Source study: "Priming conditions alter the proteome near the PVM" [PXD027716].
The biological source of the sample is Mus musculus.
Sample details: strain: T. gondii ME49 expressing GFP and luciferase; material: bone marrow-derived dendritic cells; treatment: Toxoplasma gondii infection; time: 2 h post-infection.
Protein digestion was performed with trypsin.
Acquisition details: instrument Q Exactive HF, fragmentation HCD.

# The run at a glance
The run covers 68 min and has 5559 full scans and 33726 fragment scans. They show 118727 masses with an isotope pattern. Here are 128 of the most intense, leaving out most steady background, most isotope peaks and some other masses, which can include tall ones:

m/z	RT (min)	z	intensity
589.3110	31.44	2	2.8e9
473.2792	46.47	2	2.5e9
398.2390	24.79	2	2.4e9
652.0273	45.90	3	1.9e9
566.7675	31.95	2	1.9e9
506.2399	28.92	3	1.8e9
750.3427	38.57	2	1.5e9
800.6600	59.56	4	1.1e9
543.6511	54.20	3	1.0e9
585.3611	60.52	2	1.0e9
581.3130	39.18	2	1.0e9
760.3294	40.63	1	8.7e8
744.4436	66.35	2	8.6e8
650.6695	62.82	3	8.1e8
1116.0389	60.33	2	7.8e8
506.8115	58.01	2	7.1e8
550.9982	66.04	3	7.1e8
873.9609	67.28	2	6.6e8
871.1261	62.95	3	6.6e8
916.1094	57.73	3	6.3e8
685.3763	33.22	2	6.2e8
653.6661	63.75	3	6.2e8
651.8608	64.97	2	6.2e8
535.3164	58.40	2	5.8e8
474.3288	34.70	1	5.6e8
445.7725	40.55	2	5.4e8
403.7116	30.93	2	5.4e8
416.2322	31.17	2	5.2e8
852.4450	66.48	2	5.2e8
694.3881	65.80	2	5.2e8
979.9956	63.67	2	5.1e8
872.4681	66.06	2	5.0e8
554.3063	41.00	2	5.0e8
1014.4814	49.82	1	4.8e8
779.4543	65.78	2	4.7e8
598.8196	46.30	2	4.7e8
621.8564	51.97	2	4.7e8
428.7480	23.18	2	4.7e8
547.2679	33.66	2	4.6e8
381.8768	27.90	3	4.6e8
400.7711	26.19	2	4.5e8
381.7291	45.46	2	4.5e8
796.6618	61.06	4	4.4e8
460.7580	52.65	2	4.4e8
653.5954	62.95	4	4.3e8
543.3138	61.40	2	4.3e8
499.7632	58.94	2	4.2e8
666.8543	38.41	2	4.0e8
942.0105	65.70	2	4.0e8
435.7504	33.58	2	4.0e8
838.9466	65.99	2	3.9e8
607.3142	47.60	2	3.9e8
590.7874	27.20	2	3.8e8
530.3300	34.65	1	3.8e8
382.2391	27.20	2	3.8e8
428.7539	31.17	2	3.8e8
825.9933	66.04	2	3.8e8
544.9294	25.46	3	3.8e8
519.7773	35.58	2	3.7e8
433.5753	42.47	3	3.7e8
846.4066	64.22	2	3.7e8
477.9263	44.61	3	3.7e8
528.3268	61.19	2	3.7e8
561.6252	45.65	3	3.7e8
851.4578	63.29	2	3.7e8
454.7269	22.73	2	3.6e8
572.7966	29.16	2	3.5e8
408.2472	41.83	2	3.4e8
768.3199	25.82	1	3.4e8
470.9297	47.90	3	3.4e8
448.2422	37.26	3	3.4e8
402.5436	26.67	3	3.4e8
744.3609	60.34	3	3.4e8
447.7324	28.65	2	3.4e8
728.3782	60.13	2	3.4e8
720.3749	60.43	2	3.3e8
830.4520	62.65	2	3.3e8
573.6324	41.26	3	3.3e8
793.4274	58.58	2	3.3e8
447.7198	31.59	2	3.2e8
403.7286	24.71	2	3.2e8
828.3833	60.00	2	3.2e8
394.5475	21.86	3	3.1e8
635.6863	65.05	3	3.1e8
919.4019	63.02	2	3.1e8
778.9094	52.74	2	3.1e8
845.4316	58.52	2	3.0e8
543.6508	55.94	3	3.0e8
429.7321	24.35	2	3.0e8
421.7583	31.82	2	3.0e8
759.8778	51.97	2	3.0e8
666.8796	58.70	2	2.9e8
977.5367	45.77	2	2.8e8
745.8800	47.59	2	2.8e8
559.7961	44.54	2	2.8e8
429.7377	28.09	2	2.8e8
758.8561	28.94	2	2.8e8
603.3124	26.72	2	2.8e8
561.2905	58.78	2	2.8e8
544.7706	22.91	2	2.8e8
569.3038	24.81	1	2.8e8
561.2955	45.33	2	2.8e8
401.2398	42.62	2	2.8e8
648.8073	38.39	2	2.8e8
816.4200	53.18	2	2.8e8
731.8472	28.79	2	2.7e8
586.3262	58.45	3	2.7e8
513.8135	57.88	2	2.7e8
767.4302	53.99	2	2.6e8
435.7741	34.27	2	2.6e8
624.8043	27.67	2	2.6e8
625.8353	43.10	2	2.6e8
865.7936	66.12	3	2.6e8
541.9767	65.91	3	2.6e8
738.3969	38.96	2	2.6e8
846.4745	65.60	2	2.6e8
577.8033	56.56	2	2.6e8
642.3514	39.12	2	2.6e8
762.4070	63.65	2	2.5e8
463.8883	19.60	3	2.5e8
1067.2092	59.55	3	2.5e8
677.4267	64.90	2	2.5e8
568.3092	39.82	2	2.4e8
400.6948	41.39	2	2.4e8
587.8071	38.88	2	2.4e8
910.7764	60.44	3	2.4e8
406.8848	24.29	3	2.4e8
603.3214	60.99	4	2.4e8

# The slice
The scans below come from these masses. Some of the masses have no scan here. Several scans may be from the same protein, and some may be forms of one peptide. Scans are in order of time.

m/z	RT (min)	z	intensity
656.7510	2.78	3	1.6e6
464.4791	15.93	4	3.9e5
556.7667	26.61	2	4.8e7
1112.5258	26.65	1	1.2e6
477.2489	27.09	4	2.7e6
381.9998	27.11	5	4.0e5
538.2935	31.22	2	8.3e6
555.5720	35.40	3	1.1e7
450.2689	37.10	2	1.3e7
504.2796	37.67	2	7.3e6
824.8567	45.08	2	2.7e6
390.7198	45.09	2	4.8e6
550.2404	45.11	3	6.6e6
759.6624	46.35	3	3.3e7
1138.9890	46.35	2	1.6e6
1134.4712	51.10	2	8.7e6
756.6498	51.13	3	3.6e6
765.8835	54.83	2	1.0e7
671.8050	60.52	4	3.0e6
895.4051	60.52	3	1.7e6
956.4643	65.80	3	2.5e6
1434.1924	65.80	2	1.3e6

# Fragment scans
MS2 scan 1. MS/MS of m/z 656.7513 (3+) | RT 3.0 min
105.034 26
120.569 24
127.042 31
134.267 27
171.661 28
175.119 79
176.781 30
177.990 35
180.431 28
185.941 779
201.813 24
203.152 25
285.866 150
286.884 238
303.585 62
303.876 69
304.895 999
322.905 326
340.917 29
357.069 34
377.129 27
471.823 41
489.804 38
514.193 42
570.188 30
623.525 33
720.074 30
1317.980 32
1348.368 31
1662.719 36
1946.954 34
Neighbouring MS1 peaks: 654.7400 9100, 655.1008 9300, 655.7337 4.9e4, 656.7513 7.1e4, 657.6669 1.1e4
Marked peaks: no ion series assigned
Peptide call: no peptide assigned

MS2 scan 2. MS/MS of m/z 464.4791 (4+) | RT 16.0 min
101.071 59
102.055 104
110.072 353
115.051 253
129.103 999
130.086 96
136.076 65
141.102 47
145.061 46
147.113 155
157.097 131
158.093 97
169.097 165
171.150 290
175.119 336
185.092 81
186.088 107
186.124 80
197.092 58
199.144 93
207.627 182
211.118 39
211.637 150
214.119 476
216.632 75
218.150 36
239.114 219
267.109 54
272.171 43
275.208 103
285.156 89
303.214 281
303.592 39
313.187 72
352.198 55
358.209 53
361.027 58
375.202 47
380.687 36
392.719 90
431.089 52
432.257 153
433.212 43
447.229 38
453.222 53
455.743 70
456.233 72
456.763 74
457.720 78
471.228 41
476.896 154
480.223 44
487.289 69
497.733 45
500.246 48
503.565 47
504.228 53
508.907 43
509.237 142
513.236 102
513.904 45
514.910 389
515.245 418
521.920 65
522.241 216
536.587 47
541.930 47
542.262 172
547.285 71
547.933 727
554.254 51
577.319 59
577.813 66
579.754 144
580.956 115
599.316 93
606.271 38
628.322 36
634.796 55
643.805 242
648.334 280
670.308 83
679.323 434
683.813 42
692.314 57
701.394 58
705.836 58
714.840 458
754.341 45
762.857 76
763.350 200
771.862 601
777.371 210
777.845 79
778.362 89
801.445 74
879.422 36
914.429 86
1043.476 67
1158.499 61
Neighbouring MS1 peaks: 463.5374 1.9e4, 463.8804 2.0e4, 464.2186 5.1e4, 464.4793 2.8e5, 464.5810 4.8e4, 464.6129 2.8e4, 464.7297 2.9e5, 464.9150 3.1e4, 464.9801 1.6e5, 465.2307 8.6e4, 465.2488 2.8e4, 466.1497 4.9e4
Marked peaks: 175.12 is y1 +R; 303.21 is y2 +K; 432.26 is y3 +E; 216.63 is y3 2+; 547.29 is y4 +D; 648.33 is y5 +T; 777.37 is y6 +E; 914.43 is y7 +H; 457.72 is y7 2+; 1043.48 is y8 +E; 522.24 is y8 2+; 1158.50 is y9 +D; 579.75 is y9 2+; 643.81 is y10 2+ +K; 679.32 is y11 2+ +A; 714.84 is y12 2+ +A; 476.90 is y12 3+; 771.86 is y13 2+ +N; 514.91 is y13 3+; 547.93 is y14 3+ +V; 580.96 is y15 3+ +V; 115.05 is b2 +GG; 214.12 is b3 +V; 313.19 is b4 +V; 158.09 is y1-NH3; 207.63 is y3-H2O 2+; 513.24 is y8-H2O 2+; 634.80 is y10-H2O 2+; 705.84 is y12-H2O 2+; 762.86 is y13-H2O 2+; 763.35 is y13-NH3 2+; 186.12 is a3; 129.10 is int GV-CO; 157.10 is int GV; 171.15 is int VV-CO; 186.09 is int NA; 199.14 is int VV; 239.11 is int EH-CO; 267.11 is int EH; 285.16 is int VNA; 102.06 is immonium E; 110.07 is immonium H; 515.25 is y13 3+ isotope
Peptide call: GGVVNAAKDEHETDEKR
Certainty: 0.99
From: U2 snRNP-associated SURP motif-containing protein (U2surp, Q6NV83)

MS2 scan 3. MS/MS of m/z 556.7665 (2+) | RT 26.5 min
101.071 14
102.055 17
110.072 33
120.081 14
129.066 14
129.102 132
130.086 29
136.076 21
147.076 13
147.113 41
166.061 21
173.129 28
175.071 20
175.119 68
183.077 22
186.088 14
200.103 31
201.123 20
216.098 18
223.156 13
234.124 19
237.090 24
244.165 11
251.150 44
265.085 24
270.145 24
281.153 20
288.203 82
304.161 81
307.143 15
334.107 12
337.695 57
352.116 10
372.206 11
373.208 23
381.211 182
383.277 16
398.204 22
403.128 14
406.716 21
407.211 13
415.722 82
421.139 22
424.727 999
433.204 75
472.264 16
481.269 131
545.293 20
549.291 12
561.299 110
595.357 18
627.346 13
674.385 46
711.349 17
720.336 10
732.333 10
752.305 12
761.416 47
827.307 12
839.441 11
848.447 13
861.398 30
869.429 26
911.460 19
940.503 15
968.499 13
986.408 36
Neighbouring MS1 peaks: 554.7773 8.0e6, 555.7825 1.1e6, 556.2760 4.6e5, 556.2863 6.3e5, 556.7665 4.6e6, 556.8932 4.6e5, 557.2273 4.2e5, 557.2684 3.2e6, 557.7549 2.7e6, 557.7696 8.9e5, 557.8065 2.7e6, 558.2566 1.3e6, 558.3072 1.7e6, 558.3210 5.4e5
Marked peaks: 175.12 is y1 +R; 304.16 is y2 +E; 433.20 is y3 +E; 561.30 is y4 +K; 281.15 is y4 2+; 674.39 is y5 +L; 337.70 is y5 2+; 761.42 is y6 +S; 381.21 is y6 2+; 848.45 is y7 +S; 424.73 is y7 2+; 481.27 is y8 2+ +L; 265.09 is b2 +C[Trioxidation]L; 352.12 is b3 +S; 372.21 is y6-H2O 2+; 415.72 is y7-H2O 2+; 472.26 is y8-H2O 2+; 334.11 is b3-H2O; 421.14 is b4-H2O; 237.09 is a2; 147.08 is int SS-CO; 173.13 is int LS-CO; 175.07 is int SS; 201.12 is int LS; 102.06 is immonium E
Peptide call: C[Trioxidation]LSSLKEER
Certainty: 0.90
From: 6-phosphogluconate dehydrogenase, decarboxylating (Pgd, Q9DCD0)

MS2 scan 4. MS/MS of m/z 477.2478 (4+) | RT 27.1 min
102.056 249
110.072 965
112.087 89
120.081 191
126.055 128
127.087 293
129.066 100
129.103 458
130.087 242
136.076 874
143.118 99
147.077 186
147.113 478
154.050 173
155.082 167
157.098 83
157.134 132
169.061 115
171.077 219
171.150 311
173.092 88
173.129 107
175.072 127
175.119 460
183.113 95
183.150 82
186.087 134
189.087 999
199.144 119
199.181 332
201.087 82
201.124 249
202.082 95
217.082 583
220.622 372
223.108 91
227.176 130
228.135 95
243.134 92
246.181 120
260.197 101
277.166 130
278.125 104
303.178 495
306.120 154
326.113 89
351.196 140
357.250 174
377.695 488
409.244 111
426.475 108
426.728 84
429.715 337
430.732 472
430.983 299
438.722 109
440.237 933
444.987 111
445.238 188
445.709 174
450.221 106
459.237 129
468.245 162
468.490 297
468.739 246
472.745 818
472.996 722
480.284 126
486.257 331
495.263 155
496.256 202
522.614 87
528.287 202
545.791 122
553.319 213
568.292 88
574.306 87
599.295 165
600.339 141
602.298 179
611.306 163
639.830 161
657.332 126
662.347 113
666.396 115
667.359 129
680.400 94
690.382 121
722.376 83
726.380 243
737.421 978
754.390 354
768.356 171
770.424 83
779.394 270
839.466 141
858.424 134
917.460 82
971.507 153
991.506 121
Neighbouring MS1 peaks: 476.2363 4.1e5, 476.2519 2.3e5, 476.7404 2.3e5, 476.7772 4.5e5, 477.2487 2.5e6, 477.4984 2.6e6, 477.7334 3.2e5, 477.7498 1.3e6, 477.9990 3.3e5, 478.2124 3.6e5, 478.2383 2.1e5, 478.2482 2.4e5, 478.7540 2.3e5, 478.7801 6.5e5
Marked peaks: 175.12 is y1 +R; 303.18 is y2 +Q; 440.24 is y3 +H; 220.62 is y3 2+; 553.32 is y4 +L; 277.17 is y4 2+; 667.36 is y5 +N; 754.39 is y6 +S; 917.46 is y7 +Y; 459.24 is y7 2+; 528.29 is y13 3+; 430.73 is y14 4+ +H; 444.99 is y15 4+ +G; 438.72 is b8 2+; 495.26 is b9 2+ +L; 169.06 is b2-H2O; 306.12 is b3-H2O; 858.42 is b8-H2O; 429.72 is b8-H2O 2+; 971.51 is b9-H2O; 486.26 is b9-H2O 2+; 611.31 is b11-H2O 2+; 102.06 is a1; 472.75 is parent-H2O 4+; 473.00 is parent-NH3 4+; 202.08 is int SN; 228.14 is int NL; 243.13 is int IE; 110.07 is immonium H; 112.09 is immonium R-NH3; 136.08 is immonium Y; 430.98 is y14 4+ isotope; 445.24 is y15 4+ isotope
Peptide call: EGHGRPIELYSNLHQR
Certainty: 0.99
From: C-C chemokine receptor-like 2 (Ccrl2, O35457)

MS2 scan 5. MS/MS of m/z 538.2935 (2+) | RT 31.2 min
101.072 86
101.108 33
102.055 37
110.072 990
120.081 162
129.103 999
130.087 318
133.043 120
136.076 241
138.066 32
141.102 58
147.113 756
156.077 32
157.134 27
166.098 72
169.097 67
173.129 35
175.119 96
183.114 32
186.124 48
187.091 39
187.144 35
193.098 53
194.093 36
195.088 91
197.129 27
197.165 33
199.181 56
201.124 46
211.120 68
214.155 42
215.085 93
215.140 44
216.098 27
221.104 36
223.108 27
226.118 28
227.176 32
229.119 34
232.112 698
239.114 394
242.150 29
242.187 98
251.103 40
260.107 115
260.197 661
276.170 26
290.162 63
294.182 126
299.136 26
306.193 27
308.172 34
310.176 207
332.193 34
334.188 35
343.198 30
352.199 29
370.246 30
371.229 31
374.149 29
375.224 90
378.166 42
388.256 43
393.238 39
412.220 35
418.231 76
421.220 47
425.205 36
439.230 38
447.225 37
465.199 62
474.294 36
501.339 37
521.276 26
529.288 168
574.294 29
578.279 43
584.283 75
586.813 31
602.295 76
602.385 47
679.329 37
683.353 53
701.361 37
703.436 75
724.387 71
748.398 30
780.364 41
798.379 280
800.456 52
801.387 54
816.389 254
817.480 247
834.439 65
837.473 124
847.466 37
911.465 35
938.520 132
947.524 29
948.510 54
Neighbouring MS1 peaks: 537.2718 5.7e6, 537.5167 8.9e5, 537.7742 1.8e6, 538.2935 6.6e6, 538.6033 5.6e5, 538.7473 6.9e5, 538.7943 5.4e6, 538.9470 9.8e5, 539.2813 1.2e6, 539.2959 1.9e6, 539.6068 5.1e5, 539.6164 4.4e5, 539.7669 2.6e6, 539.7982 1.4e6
Marked peaks: 147.11 is y1 +K; 260.20 is y2 +I; 375.22 is y3 +D; 474.29 is y4 +V; 724.39 is y6 +SY; 837.47 is y7 +L; 938.52 is y8 +T; 239.11 is b2 +HT; 352.20 is b3 +L; 439.23 is b4 +S; 602.30 is b5 +Y; 701.36 is b6 +V; 816.39 is b7 +D; 129.10 is y1-H2O; 130.09 is y1-NH3; 242.19 is y2-H2O; 310.18 is y5-H2O 2+; 221.10 is b2-H2O; 334.19 is b3-H2O; 421.22 is b4-H2O; 584.28 is b5-H2O; 683.35 is b6-H2O; 798.38 is b7-H2O; 911.47 is b8-H2O; 211.12 is a2; 529.29 is parent-H2O 2+; 173.13 is int LS-CO; 183.11 is int LS-H2O; 187.14 is int TL-CO; 197.13 is int TL-H2O; 201.12 is int LS; 215.14 is int TL; 223.11 is int SY-CO; 229.12 is int DI; 251.10 is int SY; 378.17 is int YVD; 465.20 is int SYVD; 101.11 is immonium K; 110.07 is immonium H; 136.08 is immonium Y
Peptide call: HTLSYVDIK
Certainty: 0.99
From: Succinate dehydrogenase [ubiquinone] flavoprotein subunit, mitochondrial (Sdha, Q8K2B3)

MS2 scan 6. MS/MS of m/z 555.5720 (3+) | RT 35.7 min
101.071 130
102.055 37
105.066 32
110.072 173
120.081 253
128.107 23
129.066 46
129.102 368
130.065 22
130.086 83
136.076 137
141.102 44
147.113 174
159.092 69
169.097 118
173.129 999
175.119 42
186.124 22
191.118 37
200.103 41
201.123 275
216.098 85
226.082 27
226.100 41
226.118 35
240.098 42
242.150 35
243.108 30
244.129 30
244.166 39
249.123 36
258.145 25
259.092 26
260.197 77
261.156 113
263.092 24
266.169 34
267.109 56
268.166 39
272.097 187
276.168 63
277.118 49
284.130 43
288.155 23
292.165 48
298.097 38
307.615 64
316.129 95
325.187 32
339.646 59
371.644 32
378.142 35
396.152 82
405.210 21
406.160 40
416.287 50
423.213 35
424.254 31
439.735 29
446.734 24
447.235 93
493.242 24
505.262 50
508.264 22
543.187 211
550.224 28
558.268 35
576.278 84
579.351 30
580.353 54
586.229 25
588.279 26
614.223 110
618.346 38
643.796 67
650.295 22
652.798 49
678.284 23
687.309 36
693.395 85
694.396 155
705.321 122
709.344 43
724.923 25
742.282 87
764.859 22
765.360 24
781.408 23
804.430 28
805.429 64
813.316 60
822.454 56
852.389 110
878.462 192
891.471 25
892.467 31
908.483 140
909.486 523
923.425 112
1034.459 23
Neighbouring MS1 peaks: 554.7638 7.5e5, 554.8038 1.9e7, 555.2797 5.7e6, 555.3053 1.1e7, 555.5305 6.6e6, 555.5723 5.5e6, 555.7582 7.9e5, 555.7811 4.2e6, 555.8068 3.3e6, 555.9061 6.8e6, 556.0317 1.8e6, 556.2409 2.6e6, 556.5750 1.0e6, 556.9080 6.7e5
Marked peaks: 147.11 is y1 +K; 261.16 is y2 +N; 447.24 is y3 +W; 576.28 is y4 +E; 705.32 is y5 +E; 852.39 is y6 +F; 923.43 is y7 +A; 267.11 is b2 +HE; 396.15 is b3 +E; 543.19 is b4 +M[Oxidation]; 272.10 is b4 2+; 614.22 is b5 +A; 307.62 is b5 2+; 742.28 is b6 +Q; 371.64 is b6 2+; 813.32 is b7 +A; 129.10 is y1-H2O; 130.09 is y1-NH3; 244.13 is y2-NH3; 558.27 is y4-H2O; 687.31 is y5-H2O; 1034.46 is y8-NH3; 378.14 is b3-H2O; 263.09 is b4-H2O 2+; 550.22 is b5-CH4SO; 678.28 is b6-CH4SO; 586.23 is a5; 406.16 is int FEE; 101.07 is immonium Q; 102.06 is immonium E; 110.07 is immonium H; 120.08 is immonium F; 159.09 is immonium W
Peptide call: HEEM[Oxidation]AQAFEEWNK
Certainty: 0.99
From: 6-phosphogluconate dehydrogenase, decarboxylating (Pgd, Q9DCD0)
Likely also present: SLSQNYGVLK, 2+, precursor 554.80. Ions: 201.12 is b2; 260.20 is y2; 288.16 is b3; 416.29 is y4; 579.35 is y5; 693.40 is y6; 908.48 is y8

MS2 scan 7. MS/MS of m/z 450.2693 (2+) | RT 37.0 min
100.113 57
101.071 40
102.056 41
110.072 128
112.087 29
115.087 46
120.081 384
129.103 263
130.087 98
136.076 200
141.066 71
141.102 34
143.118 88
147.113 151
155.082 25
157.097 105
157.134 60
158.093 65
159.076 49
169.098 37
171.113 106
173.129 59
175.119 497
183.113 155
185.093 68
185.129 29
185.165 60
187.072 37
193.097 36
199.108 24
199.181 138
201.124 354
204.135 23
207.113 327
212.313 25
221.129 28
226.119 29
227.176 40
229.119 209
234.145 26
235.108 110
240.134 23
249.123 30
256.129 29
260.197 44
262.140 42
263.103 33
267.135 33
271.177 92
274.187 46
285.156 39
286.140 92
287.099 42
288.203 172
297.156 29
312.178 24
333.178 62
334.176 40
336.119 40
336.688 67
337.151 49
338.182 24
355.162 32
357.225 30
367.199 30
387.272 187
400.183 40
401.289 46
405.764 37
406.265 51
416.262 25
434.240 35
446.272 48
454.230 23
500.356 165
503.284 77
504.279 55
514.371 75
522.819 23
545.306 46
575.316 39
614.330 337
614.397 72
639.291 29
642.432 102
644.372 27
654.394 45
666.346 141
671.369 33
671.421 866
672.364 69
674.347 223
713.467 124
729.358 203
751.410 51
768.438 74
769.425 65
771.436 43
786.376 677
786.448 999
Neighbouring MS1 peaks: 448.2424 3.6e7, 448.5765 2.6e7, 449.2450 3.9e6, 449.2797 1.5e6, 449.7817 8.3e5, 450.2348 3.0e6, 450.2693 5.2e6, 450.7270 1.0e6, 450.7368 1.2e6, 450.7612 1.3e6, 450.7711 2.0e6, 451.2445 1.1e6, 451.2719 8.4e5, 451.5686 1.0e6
Marked peaks: 175.12 is y1 +R; 446.27 is y4 +SLA; 575.32 is y5 +E; 672.36 is y6 +P; 336.69 is y6 2+; 771.44 is y7 +V; 158.09 is y1-NH3; 102.06 is immonium E; 112.09 is immonium R-NH3
Peptide call: KVPESLAR
Certainty: 0.85
From: Leucine rich adaptor protein 1-like (Lurap1l, Q8K2P1)
Likely also present: IDGNLVIR, 2+, precursor 450.27. Ions: 229.12 is b2; 286.14 is b3; 288.20 is y2; 387.27 is y3; 400.18 is b4; 500.36 is y4; 614.40 is y5; 671.42 is y6; 786.45 is y7

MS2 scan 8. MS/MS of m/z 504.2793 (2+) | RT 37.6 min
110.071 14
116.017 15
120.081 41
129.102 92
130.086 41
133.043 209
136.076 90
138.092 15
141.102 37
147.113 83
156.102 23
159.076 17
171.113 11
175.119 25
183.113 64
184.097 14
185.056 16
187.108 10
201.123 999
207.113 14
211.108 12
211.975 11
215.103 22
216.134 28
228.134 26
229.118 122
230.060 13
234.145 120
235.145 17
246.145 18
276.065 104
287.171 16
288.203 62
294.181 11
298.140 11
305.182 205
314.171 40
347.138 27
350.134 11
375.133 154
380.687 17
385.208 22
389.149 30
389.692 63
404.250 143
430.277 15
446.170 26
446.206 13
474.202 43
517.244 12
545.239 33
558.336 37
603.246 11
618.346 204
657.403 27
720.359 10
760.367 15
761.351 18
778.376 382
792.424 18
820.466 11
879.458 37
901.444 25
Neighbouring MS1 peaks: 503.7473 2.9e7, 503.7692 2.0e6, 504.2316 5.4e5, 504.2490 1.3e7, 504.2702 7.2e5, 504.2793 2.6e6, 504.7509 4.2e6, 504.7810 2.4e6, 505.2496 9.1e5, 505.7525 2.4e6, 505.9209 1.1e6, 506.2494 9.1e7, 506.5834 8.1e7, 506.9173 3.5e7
Marked peaks: 175.12 is y1 +R; 288.20 is y2 +I; 792.42 is y6; 879.46 is y7 +S; 216.13 is b2 +KS; 720.36 is b6; 120.08 is immonium F
Peptide call: KSFLEDIR
Certainty: 0.90
From: 6-phosphogluconate dehydrogenase, decarboxylating (Pgd, Q9DCD0)
Likely also present: DAYVQALAR, 2+, precursor 503.77. Ions: 350.13 is b3; 430.28 is y4; 558.34 is y5; 657.40 is y6; 820.47 is y7

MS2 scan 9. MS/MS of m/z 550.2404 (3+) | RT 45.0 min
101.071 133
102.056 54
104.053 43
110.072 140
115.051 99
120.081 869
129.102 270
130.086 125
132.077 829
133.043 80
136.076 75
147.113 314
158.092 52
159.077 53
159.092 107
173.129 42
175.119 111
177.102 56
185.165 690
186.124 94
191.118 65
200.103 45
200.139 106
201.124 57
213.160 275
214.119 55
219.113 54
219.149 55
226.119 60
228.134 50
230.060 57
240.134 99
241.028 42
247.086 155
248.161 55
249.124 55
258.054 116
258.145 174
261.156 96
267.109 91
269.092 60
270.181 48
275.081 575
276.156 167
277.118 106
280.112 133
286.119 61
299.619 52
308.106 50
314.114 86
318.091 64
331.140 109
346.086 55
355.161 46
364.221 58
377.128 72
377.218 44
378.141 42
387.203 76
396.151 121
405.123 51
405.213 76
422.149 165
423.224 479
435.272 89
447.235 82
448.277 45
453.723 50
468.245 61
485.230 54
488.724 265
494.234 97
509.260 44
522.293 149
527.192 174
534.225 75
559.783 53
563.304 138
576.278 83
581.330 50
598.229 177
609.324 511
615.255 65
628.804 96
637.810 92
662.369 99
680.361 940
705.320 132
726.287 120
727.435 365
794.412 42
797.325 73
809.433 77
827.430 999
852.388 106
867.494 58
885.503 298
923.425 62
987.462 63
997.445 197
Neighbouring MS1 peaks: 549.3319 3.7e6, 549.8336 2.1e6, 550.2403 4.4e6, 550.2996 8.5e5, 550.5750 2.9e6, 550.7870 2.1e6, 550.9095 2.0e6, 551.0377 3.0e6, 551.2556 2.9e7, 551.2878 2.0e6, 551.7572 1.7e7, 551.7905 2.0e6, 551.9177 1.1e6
Relative to scan 6, this peptide measures about 15.99 Da lighter. Recurring here: that scan's b3, y1, y2, y3, y4, y5, y6 and y7. Moved by the same mass, divided by the ion's charge: that scan's b4 to 527.19, b5 to 598.23, b5 2+ to 299.62, b6 to 726.29, b7 to 797.33.
Marked peaks: 147.11 is y1 +K; 261.16 is y2 +N; 447.24 is y3 +W; 576.28 is y4 +E; 705.32 is y5 +E; 852.39 is y6 +F; 923.43 is y7 +A; 267.11 is b2 +HE; 396.15 is b3 +E; 527.19 is b4 +M; 598.23 is b5 +A; 299.62 is b5 2+; 726.29 is b6 +Q; 797.33 is b7 +A; 129.10 is y1-H2O; 130.09 is y1-NH3; 378.14 is b3-H2O; 101.07 is immonium Q; 102.06 is immonium E; 104.05 is immonium M; 110.07 is immonium H; 120.08 is immonium F; 159.09 is immonium W
Peptide call: HEEMAQAFEEWNK
Certainty: 0.99
From: 6-phosphogluconate dehydrogenase, decarboxylating (Pgd, Q9DCD0)

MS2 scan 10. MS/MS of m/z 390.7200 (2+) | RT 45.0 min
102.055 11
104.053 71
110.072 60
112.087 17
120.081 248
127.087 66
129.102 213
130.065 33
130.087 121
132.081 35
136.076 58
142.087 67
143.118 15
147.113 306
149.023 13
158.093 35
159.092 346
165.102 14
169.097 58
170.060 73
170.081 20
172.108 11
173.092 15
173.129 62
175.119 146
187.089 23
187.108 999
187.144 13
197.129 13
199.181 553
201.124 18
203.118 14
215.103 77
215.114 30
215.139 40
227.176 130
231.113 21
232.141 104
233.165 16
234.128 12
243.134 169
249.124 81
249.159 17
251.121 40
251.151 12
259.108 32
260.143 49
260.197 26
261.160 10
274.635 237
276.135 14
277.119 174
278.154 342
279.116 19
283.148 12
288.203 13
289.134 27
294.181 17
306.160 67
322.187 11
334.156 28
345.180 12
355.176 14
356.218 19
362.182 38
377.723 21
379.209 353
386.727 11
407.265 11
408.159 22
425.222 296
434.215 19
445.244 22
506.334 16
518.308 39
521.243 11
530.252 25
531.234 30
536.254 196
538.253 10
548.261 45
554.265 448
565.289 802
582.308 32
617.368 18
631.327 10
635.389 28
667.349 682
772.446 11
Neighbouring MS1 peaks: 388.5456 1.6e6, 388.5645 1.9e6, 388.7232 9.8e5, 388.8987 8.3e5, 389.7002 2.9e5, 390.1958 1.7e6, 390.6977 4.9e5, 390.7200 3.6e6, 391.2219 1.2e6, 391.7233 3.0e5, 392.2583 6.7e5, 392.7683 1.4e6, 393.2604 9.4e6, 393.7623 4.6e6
Marked peaks: no ion series assigned
Peptide call: unassigned

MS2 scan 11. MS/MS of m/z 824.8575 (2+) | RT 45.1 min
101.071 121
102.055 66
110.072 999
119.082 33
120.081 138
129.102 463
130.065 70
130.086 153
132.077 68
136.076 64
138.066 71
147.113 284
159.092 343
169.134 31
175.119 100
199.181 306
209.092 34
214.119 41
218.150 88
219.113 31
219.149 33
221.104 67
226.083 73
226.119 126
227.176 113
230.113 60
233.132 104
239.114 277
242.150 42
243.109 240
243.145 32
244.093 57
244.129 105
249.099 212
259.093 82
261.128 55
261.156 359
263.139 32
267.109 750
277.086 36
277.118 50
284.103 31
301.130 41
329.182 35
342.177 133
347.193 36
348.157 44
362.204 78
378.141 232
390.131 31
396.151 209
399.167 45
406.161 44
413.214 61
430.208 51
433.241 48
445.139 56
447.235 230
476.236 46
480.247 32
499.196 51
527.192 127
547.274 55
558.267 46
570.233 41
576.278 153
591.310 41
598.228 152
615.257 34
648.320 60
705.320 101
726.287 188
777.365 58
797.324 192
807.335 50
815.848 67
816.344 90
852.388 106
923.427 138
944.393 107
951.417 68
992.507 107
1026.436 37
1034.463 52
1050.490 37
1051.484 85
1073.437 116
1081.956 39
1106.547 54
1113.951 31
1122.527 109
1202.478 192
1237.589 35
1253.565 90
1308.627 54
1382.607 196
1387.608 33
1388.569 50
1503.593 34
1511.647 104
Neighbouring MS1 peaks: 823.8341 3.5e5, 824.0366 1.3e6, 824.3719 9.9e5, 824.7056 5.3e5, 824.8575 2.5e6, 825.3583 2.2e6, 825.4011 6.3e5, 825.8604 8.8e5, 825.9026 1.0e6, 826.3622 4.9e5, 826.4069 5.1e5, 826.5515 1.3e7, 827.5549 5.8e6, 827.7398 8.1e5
The same neutral mass as scan 9, at another charge and at about the same time. Recurring here: that scan's b7, y1, y2, y3, y4, y5, y6 and y7.
Marked peaks: 147.11 is y1 +K; 261.16 is y2 +N; 447.24 is y3 +W; 576.28 is y4 +E; 705.32 is y5 +E; 852.39 is y6 +F; 923.43 is y7 +A; 1051.48 is y8 +Q; 1122.53 is y9 +A; 1253.57 is y10 +M; 1382.61 is y11 +E; 1511.65 is y12 +E; 267.11 is b2 +HE; 396.15 is b3 +E; 527.19 is b4 +M; 598.23 is b5 +A; 726.29 is b6 +Q; 797.32 is b7 +A; 399.17 is b7 2+; 944.39 is b8 +F; 1073.44 is b9 +E; 1202.48 is b10 +E; 1388.57 is b11 +W; 129.10 is y1-H2O; 130.09 is y1-NH3; 243.15 is y2-H2O; 244.13 is y2-NH3; 430.21 is y3-NH3; 558.27 is y4-H2O; 1034.46 is y8-NH3; 249.10 is b2-H2O; 378.14 is b3-H2O; 239.11 is a2; 499.20 is a4; 570.23 is a5; 815.85 is parent-H2O 2+; 816.34 is parent-NH3 2+; 219.11 is int AF; 259.09 is int EE; 277.12 is int FE; 301.13 is int WN; 348.16 is int AFE; 390.13 is int EEM; 406.16 is int FEE; 101.07 is immonium Q; 102.06 is immonium E; 110.07 is immonium H; 120.08 is immonium F; 159.09 is immonium W
Peptide call: HEEMAQAFEEWNK
Certainty: 0.99
From: 6-phosphogluconate dehydrogenase, decarboxylating (Pgd, Q9DCD0)

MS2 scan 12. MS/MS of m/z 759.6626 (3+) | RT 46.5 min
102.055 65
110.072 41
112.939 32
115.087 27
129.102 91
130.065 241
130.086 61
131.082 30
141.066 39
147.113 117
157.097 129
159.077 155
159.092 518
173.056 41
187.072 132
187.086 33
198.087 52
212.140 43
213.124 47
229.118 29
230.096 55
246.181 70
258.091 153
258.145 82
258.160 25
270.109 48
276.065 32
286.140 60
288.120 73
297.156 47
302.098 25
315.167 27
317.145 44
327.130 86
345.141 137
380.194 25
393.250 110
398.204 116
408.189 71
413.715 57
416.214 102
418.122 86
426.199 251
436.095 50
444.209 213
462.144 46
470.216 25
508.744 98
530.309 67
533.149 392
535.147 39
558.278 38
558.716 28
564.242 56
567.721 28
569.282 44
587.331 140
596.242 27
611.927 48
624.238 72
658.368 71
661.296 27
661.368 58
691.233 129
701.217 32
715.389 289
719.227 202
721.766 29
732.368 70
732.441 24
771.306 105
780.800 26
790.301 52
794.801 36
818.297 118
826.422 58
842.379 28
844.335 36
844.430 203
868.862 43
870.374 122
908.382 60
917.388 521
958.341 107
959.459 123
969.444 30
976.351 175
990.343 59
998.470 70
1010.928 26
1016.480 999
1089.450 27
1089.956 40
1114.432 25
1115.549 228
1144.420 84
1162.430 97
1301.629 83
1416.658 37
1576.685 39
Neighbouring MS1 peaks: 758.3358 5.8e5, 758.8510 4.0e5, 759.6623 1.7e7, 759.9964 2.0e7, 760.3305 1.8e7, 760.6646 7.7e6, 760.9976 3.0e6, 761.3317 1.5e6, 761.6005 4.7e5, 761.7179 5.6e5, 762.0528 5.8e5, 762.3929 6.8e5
Marked peaks: 147.11 is y1 +K; 246.18 is y2 +V; 393.25 is y3 +F; 530.31 is y4 +H; 587.33 is y5 +G; 658.37 is y6 +A; 715.39 is y7 +G; 844.43 is y8 +E; 959.46 is y9 +D; 1016.48 is y10 +G; 508.74 is y10 2+; 1115.55 is y11 +V; 558.28 is y11 2+; 1301.63 is y12 +W; 1416.66 is y13 +D; 1576.69 is y14 +C[Carbamidomethyl]; 868.86 is y15 2+ +C[Carbamidomethyl]; 917.39 is y16 2+ +P; 1089.45 is y20 2+; 157.10 is b2 +VG; 258.15 is b3 +T; 315.17 is b4 +G; 444.21 is b5 +E; 976.35 is b9; 1162.43 is b10 +W; 130.09 is y1-NH3; 826.42 is y8-H2O; 413.72 is y8-H2O 2+; 998.47 is y10-H2O; 908.38 is y16-H2O 2+; 297.16 is b4-H2O; 426.20 is b5-H2O; 958.34 is b9-H2O; 1144.42 is b10-H2O; 129.10 is a2; 416.21 is a5; 131.08 is int GT-CO; 141.07 is int GT-H2O; 159.08 is int GT; 173.06 is int GD; 187.07 is int GE; 230.10 is int PC[Carbamidomethyl]-CO; 258.09 is int PC[Carbamidomethyl]; 270.11 is int TGE-H2O; 276.07 is int C[Carbamidomethyl]D; 288.12 is int TGE; 302.10 is int GDE; 345.14 is int GTGE; 418.12 is int PC[Carbamidomethyl]C[Carbamidomethyl]; 436.10 is int C[Carbamidomethyl]C[Carbamidomethyl]D; 462.14 is int C[Carbamidomethyl]DW; 533.15 is int PC[Carbamidomethyl]C[Carbamidomethyl]D; 719.23 is int PC[Carbamidomethyl]C[Carbamidomethyl]DW; 818.30 is int PC[Carbamidomethyl]C[Carbamidomethyl]DWV; 102.06 is immonium E; 110.07 is immonium H; 159.09 is immonium W; 1089.96 is y20 2+ isotope
Peptide call: VGTGEPC[Carbamidomethyl]C[Carbamidomethyl]DWVGDEGAGHFVK
Certainty: 0.99
From: 6-phosphogluconate dehydrogenase, decarboxylating (Pgd, Q9DCD0)

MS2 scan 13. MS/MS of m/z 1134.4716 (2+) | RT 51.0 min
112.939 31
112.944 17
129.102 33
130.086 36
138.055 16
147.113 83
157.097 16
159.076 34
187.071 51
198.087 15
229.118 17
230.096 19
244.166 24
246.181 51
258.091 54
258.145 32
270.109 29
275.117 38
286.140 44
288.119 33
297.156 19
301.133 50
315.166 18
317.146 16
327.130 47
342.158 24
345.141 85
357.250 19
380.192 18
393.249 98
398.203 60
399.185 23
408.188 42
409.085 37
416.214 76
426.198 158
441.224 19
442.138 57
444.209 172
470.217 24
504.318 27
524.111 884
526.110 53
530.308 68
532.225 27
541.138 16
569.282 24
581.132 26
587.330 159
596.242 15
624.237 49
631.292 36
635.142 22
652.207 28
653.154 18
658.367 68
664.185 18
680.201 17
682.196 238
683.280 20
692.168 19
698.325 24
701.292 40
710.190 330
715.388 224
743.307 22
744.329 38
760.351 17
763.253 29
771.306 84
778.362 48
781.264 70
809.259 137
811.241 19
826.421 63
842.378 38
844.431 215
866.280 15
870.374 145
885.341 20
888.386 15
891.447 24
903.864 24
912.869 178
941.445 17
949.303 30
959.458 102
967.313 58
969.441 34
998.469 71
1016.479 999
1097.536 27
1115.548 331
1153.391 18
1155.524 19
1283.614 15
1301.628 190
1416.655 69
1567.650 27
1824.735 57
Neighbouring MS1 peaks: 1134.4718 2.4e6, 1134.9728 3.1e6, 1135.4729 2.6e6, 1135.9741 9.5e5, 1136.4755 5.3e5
Relative to scan 12, this peptide measures about 9.04 Da lighter. The peaks in common include scan 12's y6, y7, y8, y9, y10, y11, y12 and y13. Shifted by that mass, divided by the ion's charge: scan 12's b9 to 967.31, b10 to 1153.39, y14 to 1567.65, y16 2+ to 912.87.
Marked peaks: 147.11 is y1 +K; 246.18 is y2 +V; 393.25 is y3 +F; 530.31 is y4 +H; 587.33 is y5 +G; 658.37 is y6 +A; 715.39 is y7 +G; 844.43 is y8 +E; 959.46 is y9 +D; 1016.48 is y10 +G; 1115.55 is y11 +V; 1301.63 is y12 +W; 1416.66 is y13 +D; 1567.65 is y14 +C[Trioxidation]; 1824.74 is y16 +PC[Carbamidomethyl]; 912.87 is y16 2+; 157.10 is b2 +VG; 258.15 is b3 +T; 315.17 is b4 +G; 444.21 is b5 +E; 701.29 is b7 +PC[Carbamidomethyl]; 967.31 is b9 +C[Trioxidation]D; 1153.39 is b10 +W; 130.09 is y1-NH3; 826.42 is y8-H2O; 941.45 is y9-H2O; 998.47 is y10-H2O; 1097.54 is y11-H2O; 1283.61 is y12-H2O; 903.86 is y16-H2O 2+; 297.16 is b4-H2O; 426.20 is b5-H2O; 683.28 is b7-H2O; 949.30 is b9-H2O; 129.10 is a2; 416.21 is a5; 159.08 is int GT; 187.07 is int GE; 230.10 is int PC[Carbamidomethyl]-CO; 258.09 is int PC[Carbamidomethyl]; 270.11 is int TGE-H2O; 288.12 is int TGE; 342.16 is int GHF; 345.14 is int GTGE; 409.09 is int PC[Carbamidomethyl]C[Trioxidation]; 441.22 is int GHFV; 524.11 is int PC[Carbamidomethyl]C[Trioxidation]D; 710.19 is int PC[Carbamidomethyl]C[Trioxidation]DW; 809.26 is int PC[Carbamidomethyl]C[Trioxidation]DWV
Peptide call: VGTGEPC[Carbamidomethyl]C[Trioxidation]DWVGDEGAGHFVK
Certainty: 0.90
From: 6-phosphogluconate dehydrogenase, decarboxylating (Pgd, Q9DCD0)

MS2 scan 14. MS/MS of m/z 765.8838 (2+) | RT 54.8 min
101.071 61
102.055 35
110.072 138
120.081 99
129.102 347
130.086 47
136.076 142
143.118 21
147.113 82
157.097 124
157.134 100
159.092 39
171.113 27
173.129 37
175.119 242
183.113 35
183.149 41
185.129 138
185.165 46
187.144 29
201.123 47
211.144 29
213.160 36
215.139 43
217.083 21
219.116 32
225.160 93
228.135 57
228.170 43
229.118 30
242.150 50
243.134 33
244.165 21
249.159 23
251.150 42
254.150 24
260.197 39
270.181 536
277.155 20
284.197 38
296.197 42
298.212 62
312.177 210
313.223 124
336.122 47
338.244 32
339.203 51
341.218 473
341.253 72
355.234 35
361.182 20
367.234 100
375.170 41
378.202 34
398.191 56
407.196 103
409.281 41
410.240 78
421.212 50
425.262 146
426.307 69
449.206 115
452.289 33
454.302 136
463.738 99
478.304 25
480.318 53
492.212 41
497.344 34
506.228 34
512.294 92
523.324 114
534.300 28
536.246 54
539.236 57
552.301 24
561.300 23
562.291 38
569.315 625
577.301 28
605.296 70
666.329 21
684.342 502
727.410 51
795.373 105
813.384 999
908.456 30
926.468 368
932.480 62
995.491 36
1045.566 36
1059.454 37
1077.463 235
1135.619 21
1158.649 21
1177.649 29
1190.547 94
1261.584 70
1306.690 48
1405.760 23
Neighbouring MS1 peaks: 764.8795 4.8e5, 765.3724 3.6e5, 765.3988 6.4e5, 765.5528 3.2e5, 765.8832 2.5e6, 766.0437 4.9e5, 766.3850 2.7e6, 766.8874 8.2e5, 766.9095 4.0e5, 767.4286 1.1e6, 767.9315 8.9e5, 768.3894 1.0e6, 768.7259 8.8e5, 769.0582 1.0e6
Marked peaks: 175.12 is y1 +R; 312.18 is y2 +H; 425.26 is y3 +I; 512.29 is y4 +S; 569.32 is y5 +G; 684.34 is y6 +D; 813.38 is y7 +E; 407.20 is y7 2+; 926.47 is y8 +I; 463.74 is y8 2+; 1077.46 is y9 +C[Trioxidation]; 539.24 is y9 2+; 1190.55 is y10 +L; 1261.58 is y11 +A; 157.10 is b2 +GV; 270.18 is b3 +I; 341.22 is b4 +A; 454.30 is b5 +L; 605.30 is b6 +C[Trioxidation]; 666.33 is y6-H2O; 795.37 is y7-H2O; 398.19 is y7-H2O 2+; 908.46 is y8-H2O; 1059.45 is y9-H2O; 129.10 is a2; 313.22 is a4; 426.31 is a5; 577.30 is a6; 157.13 is int IA-CO; 173.13 is int SI-CO; 183.11 is int SI-H2O; 185.13 is int IA; 185.17 is int VI-CO; 201.12 is int SI; 213.16 is int VI; 215.14 is int IE-CO; 243.13 is int IE; 251.15 is int IH; 284.20 is int VIA; 298.21 is int IAL; 336.12 is int ALC[Trioxidation]; 449.21 is int IALC[Trioxidation]; 102.06 is immonium E; 110.07 is immonium H
Peptide call: GVIALC[Trioxidation]IEDGSIHR
Certainty: 0.90
From: Succinate dehydrogenase [ubiquinone] flavoprotein subunit, mitochondrial (Sdha, Q8K2B3)

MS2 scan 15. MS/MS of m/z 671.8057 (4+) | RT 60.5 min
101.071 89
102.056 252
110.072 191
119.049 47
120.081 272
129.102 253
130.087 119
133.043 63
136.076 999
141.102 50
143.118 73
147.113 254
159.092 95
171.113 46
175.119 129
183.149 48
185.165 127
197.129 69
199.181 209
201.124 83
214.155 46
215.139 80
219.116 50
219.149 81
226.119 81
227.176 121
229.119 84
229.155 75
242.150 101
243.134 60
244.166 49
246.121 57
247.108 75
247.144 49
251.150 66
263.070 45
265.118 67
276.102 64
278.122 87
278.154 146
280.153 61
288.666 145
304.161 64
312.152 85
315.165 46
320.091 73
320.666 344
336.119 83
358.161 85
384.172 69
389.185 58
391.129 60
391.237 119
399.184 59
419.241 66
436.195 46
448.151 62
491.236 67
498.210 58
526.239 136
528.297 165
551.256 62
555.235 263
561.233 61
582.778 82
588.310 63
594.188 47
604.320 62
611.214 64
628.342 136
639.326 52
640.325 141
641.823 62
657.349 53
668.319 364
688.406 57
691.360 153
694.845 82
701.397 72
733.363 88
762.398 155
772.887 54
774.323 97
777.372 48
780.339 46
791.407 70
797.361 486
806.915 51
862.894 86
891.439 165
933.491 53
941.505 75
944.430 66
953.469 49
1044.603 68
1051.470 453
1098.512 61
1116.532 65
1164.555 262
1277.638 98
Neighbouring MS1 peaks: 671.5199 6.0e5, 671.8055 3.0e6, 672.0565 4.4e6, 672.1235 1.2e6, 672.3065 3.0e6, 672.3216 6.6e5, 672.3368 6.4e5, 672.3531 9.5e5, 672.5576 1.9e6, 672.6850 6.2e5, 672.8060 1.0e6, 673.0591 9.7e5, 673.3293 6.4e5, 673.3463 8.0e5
Marked peaks: 147.11 is y1 +K; 278.15 is y2 +M; 391.24 is y3 +L; 528.30 is y4 +H; 691.36 is y5 +Y; 762.40 is y6 +A; 891.44 is y7 +E; 1051.47 is y8 +C[Carbamidomethyl]; 526.24 is y8 2+; 1164.56 is y9 +I; 582.78 is y9 2+; 1277.64 is y10 +L; 639.33 is y10 2+; 862.89 is y14 2+; 944.43 is y15 2+ +Y; 247.11 is b2 +M[Oxidation]V; 384.17 is b3 +H; 498.21 is b4 +N; 555.24 is b5 +G; 278.12 is b5 2+; 668.32 is b6 +I; 797.36 is b7 +E; 399.18 is b7 2+; 129.10 is y1-H2O; 130.09 is y1-NH3; 694.85 is y11-NH3 2+; 491.24 is b5-CH4SO; 604.32 is b6-CH4SO; 733.36 is b7-CH4SO; 780.34 is b7-NH3; 219.12 is a2; 640.33 is a6; 143.12 is int GI-CO; 171.11 is int GI; 199.18 is int LI-CO; 214.16 is int QL-CO; 215.14 is int IE-CO; 227.18 is int LI; 242.15 is int QL; 243.13 is int IE; 251.15 is int HL; 263.07 is int DM[Oxidation]; 276.10 is int M[Oxidation]Q; 320.09 is int GDM[Oxidation]; 336.12 is int YGD; 389.19 is int M[Oxidation]QL; 391.13 is int DM[Oxidation]Q; 448.15 is int GDM[Oxidation]Q; 101.07 is immonium Q; 102.06 is immonium E; 110.07 is immonium H; 133.04 is immonium C(cam); 136.08 is immonium Y
Peptide call: M[Oxidation]VHNGIEYGDM[Oxidation]QLIC[Carbamidomethyl]EAYHLMK
Certainty: 0.99
From: 6-phosphogluconate dehydrogenase, decarboxylating (Pgd, Q9DCD0)

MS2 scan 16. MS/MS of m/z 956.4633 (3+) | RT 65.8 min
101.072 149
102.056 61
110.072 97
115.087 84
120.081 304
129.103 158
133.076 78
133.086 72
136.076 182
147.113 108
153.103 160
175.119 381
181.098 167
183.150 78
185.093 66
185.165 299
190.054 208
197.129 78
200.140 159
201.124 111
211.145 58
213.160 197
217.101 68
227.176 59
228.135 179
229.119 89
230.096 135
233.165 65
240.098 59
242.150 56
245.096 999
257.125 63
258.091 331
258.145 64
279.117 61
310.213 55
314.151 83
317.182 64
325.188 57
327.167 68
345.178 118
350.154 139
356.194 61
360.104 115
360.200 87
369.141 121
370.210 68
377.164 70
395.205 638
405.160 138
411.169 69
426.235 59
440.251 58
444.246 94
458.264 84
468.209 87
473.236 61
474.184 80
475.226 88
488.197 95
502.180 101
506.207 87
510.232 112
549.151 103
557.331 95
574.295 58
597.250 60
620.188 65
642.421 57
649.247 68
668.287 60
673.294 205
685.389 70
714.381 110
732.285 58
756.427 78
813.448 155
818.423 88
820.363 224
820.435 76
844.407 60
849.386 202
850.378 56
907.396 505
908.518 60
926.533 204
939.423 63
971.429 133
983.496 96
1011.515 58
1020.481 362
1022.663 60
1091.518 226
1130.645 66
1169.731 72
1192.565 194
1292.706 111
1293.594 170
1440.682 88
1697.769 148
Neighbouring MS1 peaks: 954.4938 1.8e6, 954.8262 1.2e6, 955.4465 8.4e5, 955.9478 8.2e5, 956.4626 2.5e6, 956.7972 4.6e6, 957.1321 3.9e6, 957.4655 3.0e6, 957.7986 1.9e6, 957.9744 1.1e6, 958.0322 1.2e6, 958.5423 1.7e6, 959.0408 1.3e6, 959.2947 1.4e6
Marked peaks: 175.12 is y1 +R; 395.21 is y3 +GY; 510.23 is y4 +D; 673.29 is y5 +Y; 820.36 is y6 +F; 907.40 is y7 +S; 1020.48 is y8 +L; 1091.52 is y9 +A; 1192.57 is y10 +T; 1440.68 is y12 +FT; 1697.77 is y14 +PC[Carbamidomethyl]; 849.39 is y14 2+; 971.43 is y16 2+ +PM[Oxidation]; 213.16 is b2 +VI; 458.26 is b5 +STG; 557.33 is b6 +V; 685.39 is b7 +Q; 756.43 is b8 +A; 813.45 is b9 +G; 926.53 is b10 +I; 440.25 is b5-H2O; 908.52 is b10-H2O; 185.17 is a2; 183.15 is int IP-CO; 200.14 is int VQ-CO; 201.12 is int IS; 211.15 is int IP; 217.10 is int PM[Oxidation]-CO; 228.14 is int VQ; 230.10 is int PC[Carbamidomethyl]-CO; 242.15 is int AGI; 245.10 is int PM[Oxidation]; 257.13 is int QAG; 258.09 is int PC[Carbamidomethyl]; 258.15 is int TGV; 345.18 is int STGV; 356.19 is int GVQA; 370.21 is int QAGI; 405.16 is int PC[Carbamidomethyl]F; 502.18 is int PM[Oxidation]PC[Carbamidomethyl]; 506.21 is int PC[Carbamidomethyl]FT; 649.25 is int PM[Oxidation]PC[Carbamidomethyl]F; 101.07 is immonium Q; 120.08 is immonium F; 136.08 is immonium Y
Peptide call: VISTGVQAGIPM[Oxidation]PC[Carbamidomethyl]FTTALSFYDGYR
Certainty: 0.99
From: 6-phosphogluconate dehydrogenase, decarboxylating (Pgd, Q9DCD0)

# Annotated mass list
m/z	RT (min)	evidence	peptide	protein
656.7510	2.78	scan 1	unknown	-
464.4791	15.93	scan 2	GGVVNAAKDEHETDEKR	U2surp
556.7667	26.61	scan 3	C[Trioxidation]LSSLKEER	Pgd
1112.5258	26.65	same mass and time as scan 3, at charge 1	C[Trioxidation]LSSLKEER	Pgd
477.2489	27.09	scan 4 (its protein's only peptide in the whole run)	EGHGRPIELYSNLHQR	Ccrl2 (rests on one peptide)
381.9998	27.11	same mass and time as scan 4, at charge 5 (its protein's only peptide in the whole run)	EGHGRPIELYSNLHQR	Ccrl2 (rests on one peptide)
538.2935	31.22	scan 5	HTLSYVDIK	Sdha
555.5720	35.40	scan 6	HEEM[Oxidation]AQAFEEWNK	Pgd
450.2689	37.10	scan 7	KVPESLAR	Lurap1l
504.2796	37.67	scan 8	KSFLEDIR	Pgd
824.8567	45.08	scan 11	HEEMAQAFEEWNK	Pgd
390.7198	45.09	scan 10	unknown	-
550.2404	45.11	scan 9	HEEMAQAFEEWNK	Pgd
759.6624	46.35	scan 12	VGTGEPC[Carbamidomethyl]C[Carbamidomethyl]DWVGDEGAGHFVK	Pgd
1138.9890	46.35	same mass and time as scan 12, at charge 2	VGTGEPC[Carbamidomethyl]C[Carbamidomethyl]DWVGDEGAGHFVK	Pgd
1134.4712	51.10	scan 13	VGTGEPC[Carbamidomethyl]C[Trioxidation]DWVGDEGAGHFVK	Pgd
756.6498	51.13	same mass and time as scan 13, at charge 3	VGTGEPC[Carbamidomethyl]C[Trioxidation]DWVGDEGAGHFVK	Pgd
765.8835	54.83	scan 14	GVIALC[Trioxidation]IEDGSIHR	Sdha
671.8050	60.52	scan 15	M[Oxidation]VHNGIEYGDM[Oxidation]QLIC[Carbamidomethyl]EAYHLMK	Pgd
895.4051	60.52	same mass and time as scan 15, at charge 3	M[Oxidation]VHNGIEYGDM[Oxidation]QLIC[Carbamidomethyl]EAYHLMK	Pgd
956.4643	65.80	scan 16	VISTGVQAGIPM[Oxidation]PC[Carbamidomethyl]FTTALSFYDGYR	Pgd
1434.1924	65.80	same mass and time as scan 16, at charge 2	VISTGVQAGIPM[Oxidation]PC[Carbamidomethyl]FTTALSFYDGYR	Pgd

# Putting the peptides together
- Scans 3, 6, 8, 9, 11, 12, 13, 15 and 16: 6 peptides of 6-phosphogluconate dehydrogenase, decarboxylating (Pgd, Q9DCD0). These scans cover residues 164-206, 213-225, 289-297, 317-324 and 409-434 of its 483 residues.
- Scans 5 and 14: 2 peptides of Succinate dehydrogenase [ubiquinone] flavoprotein subunit, mitochondrial (Sdha, Q8K2B3). These scans cover residues 233-246 and 625-633 of its 664 residues.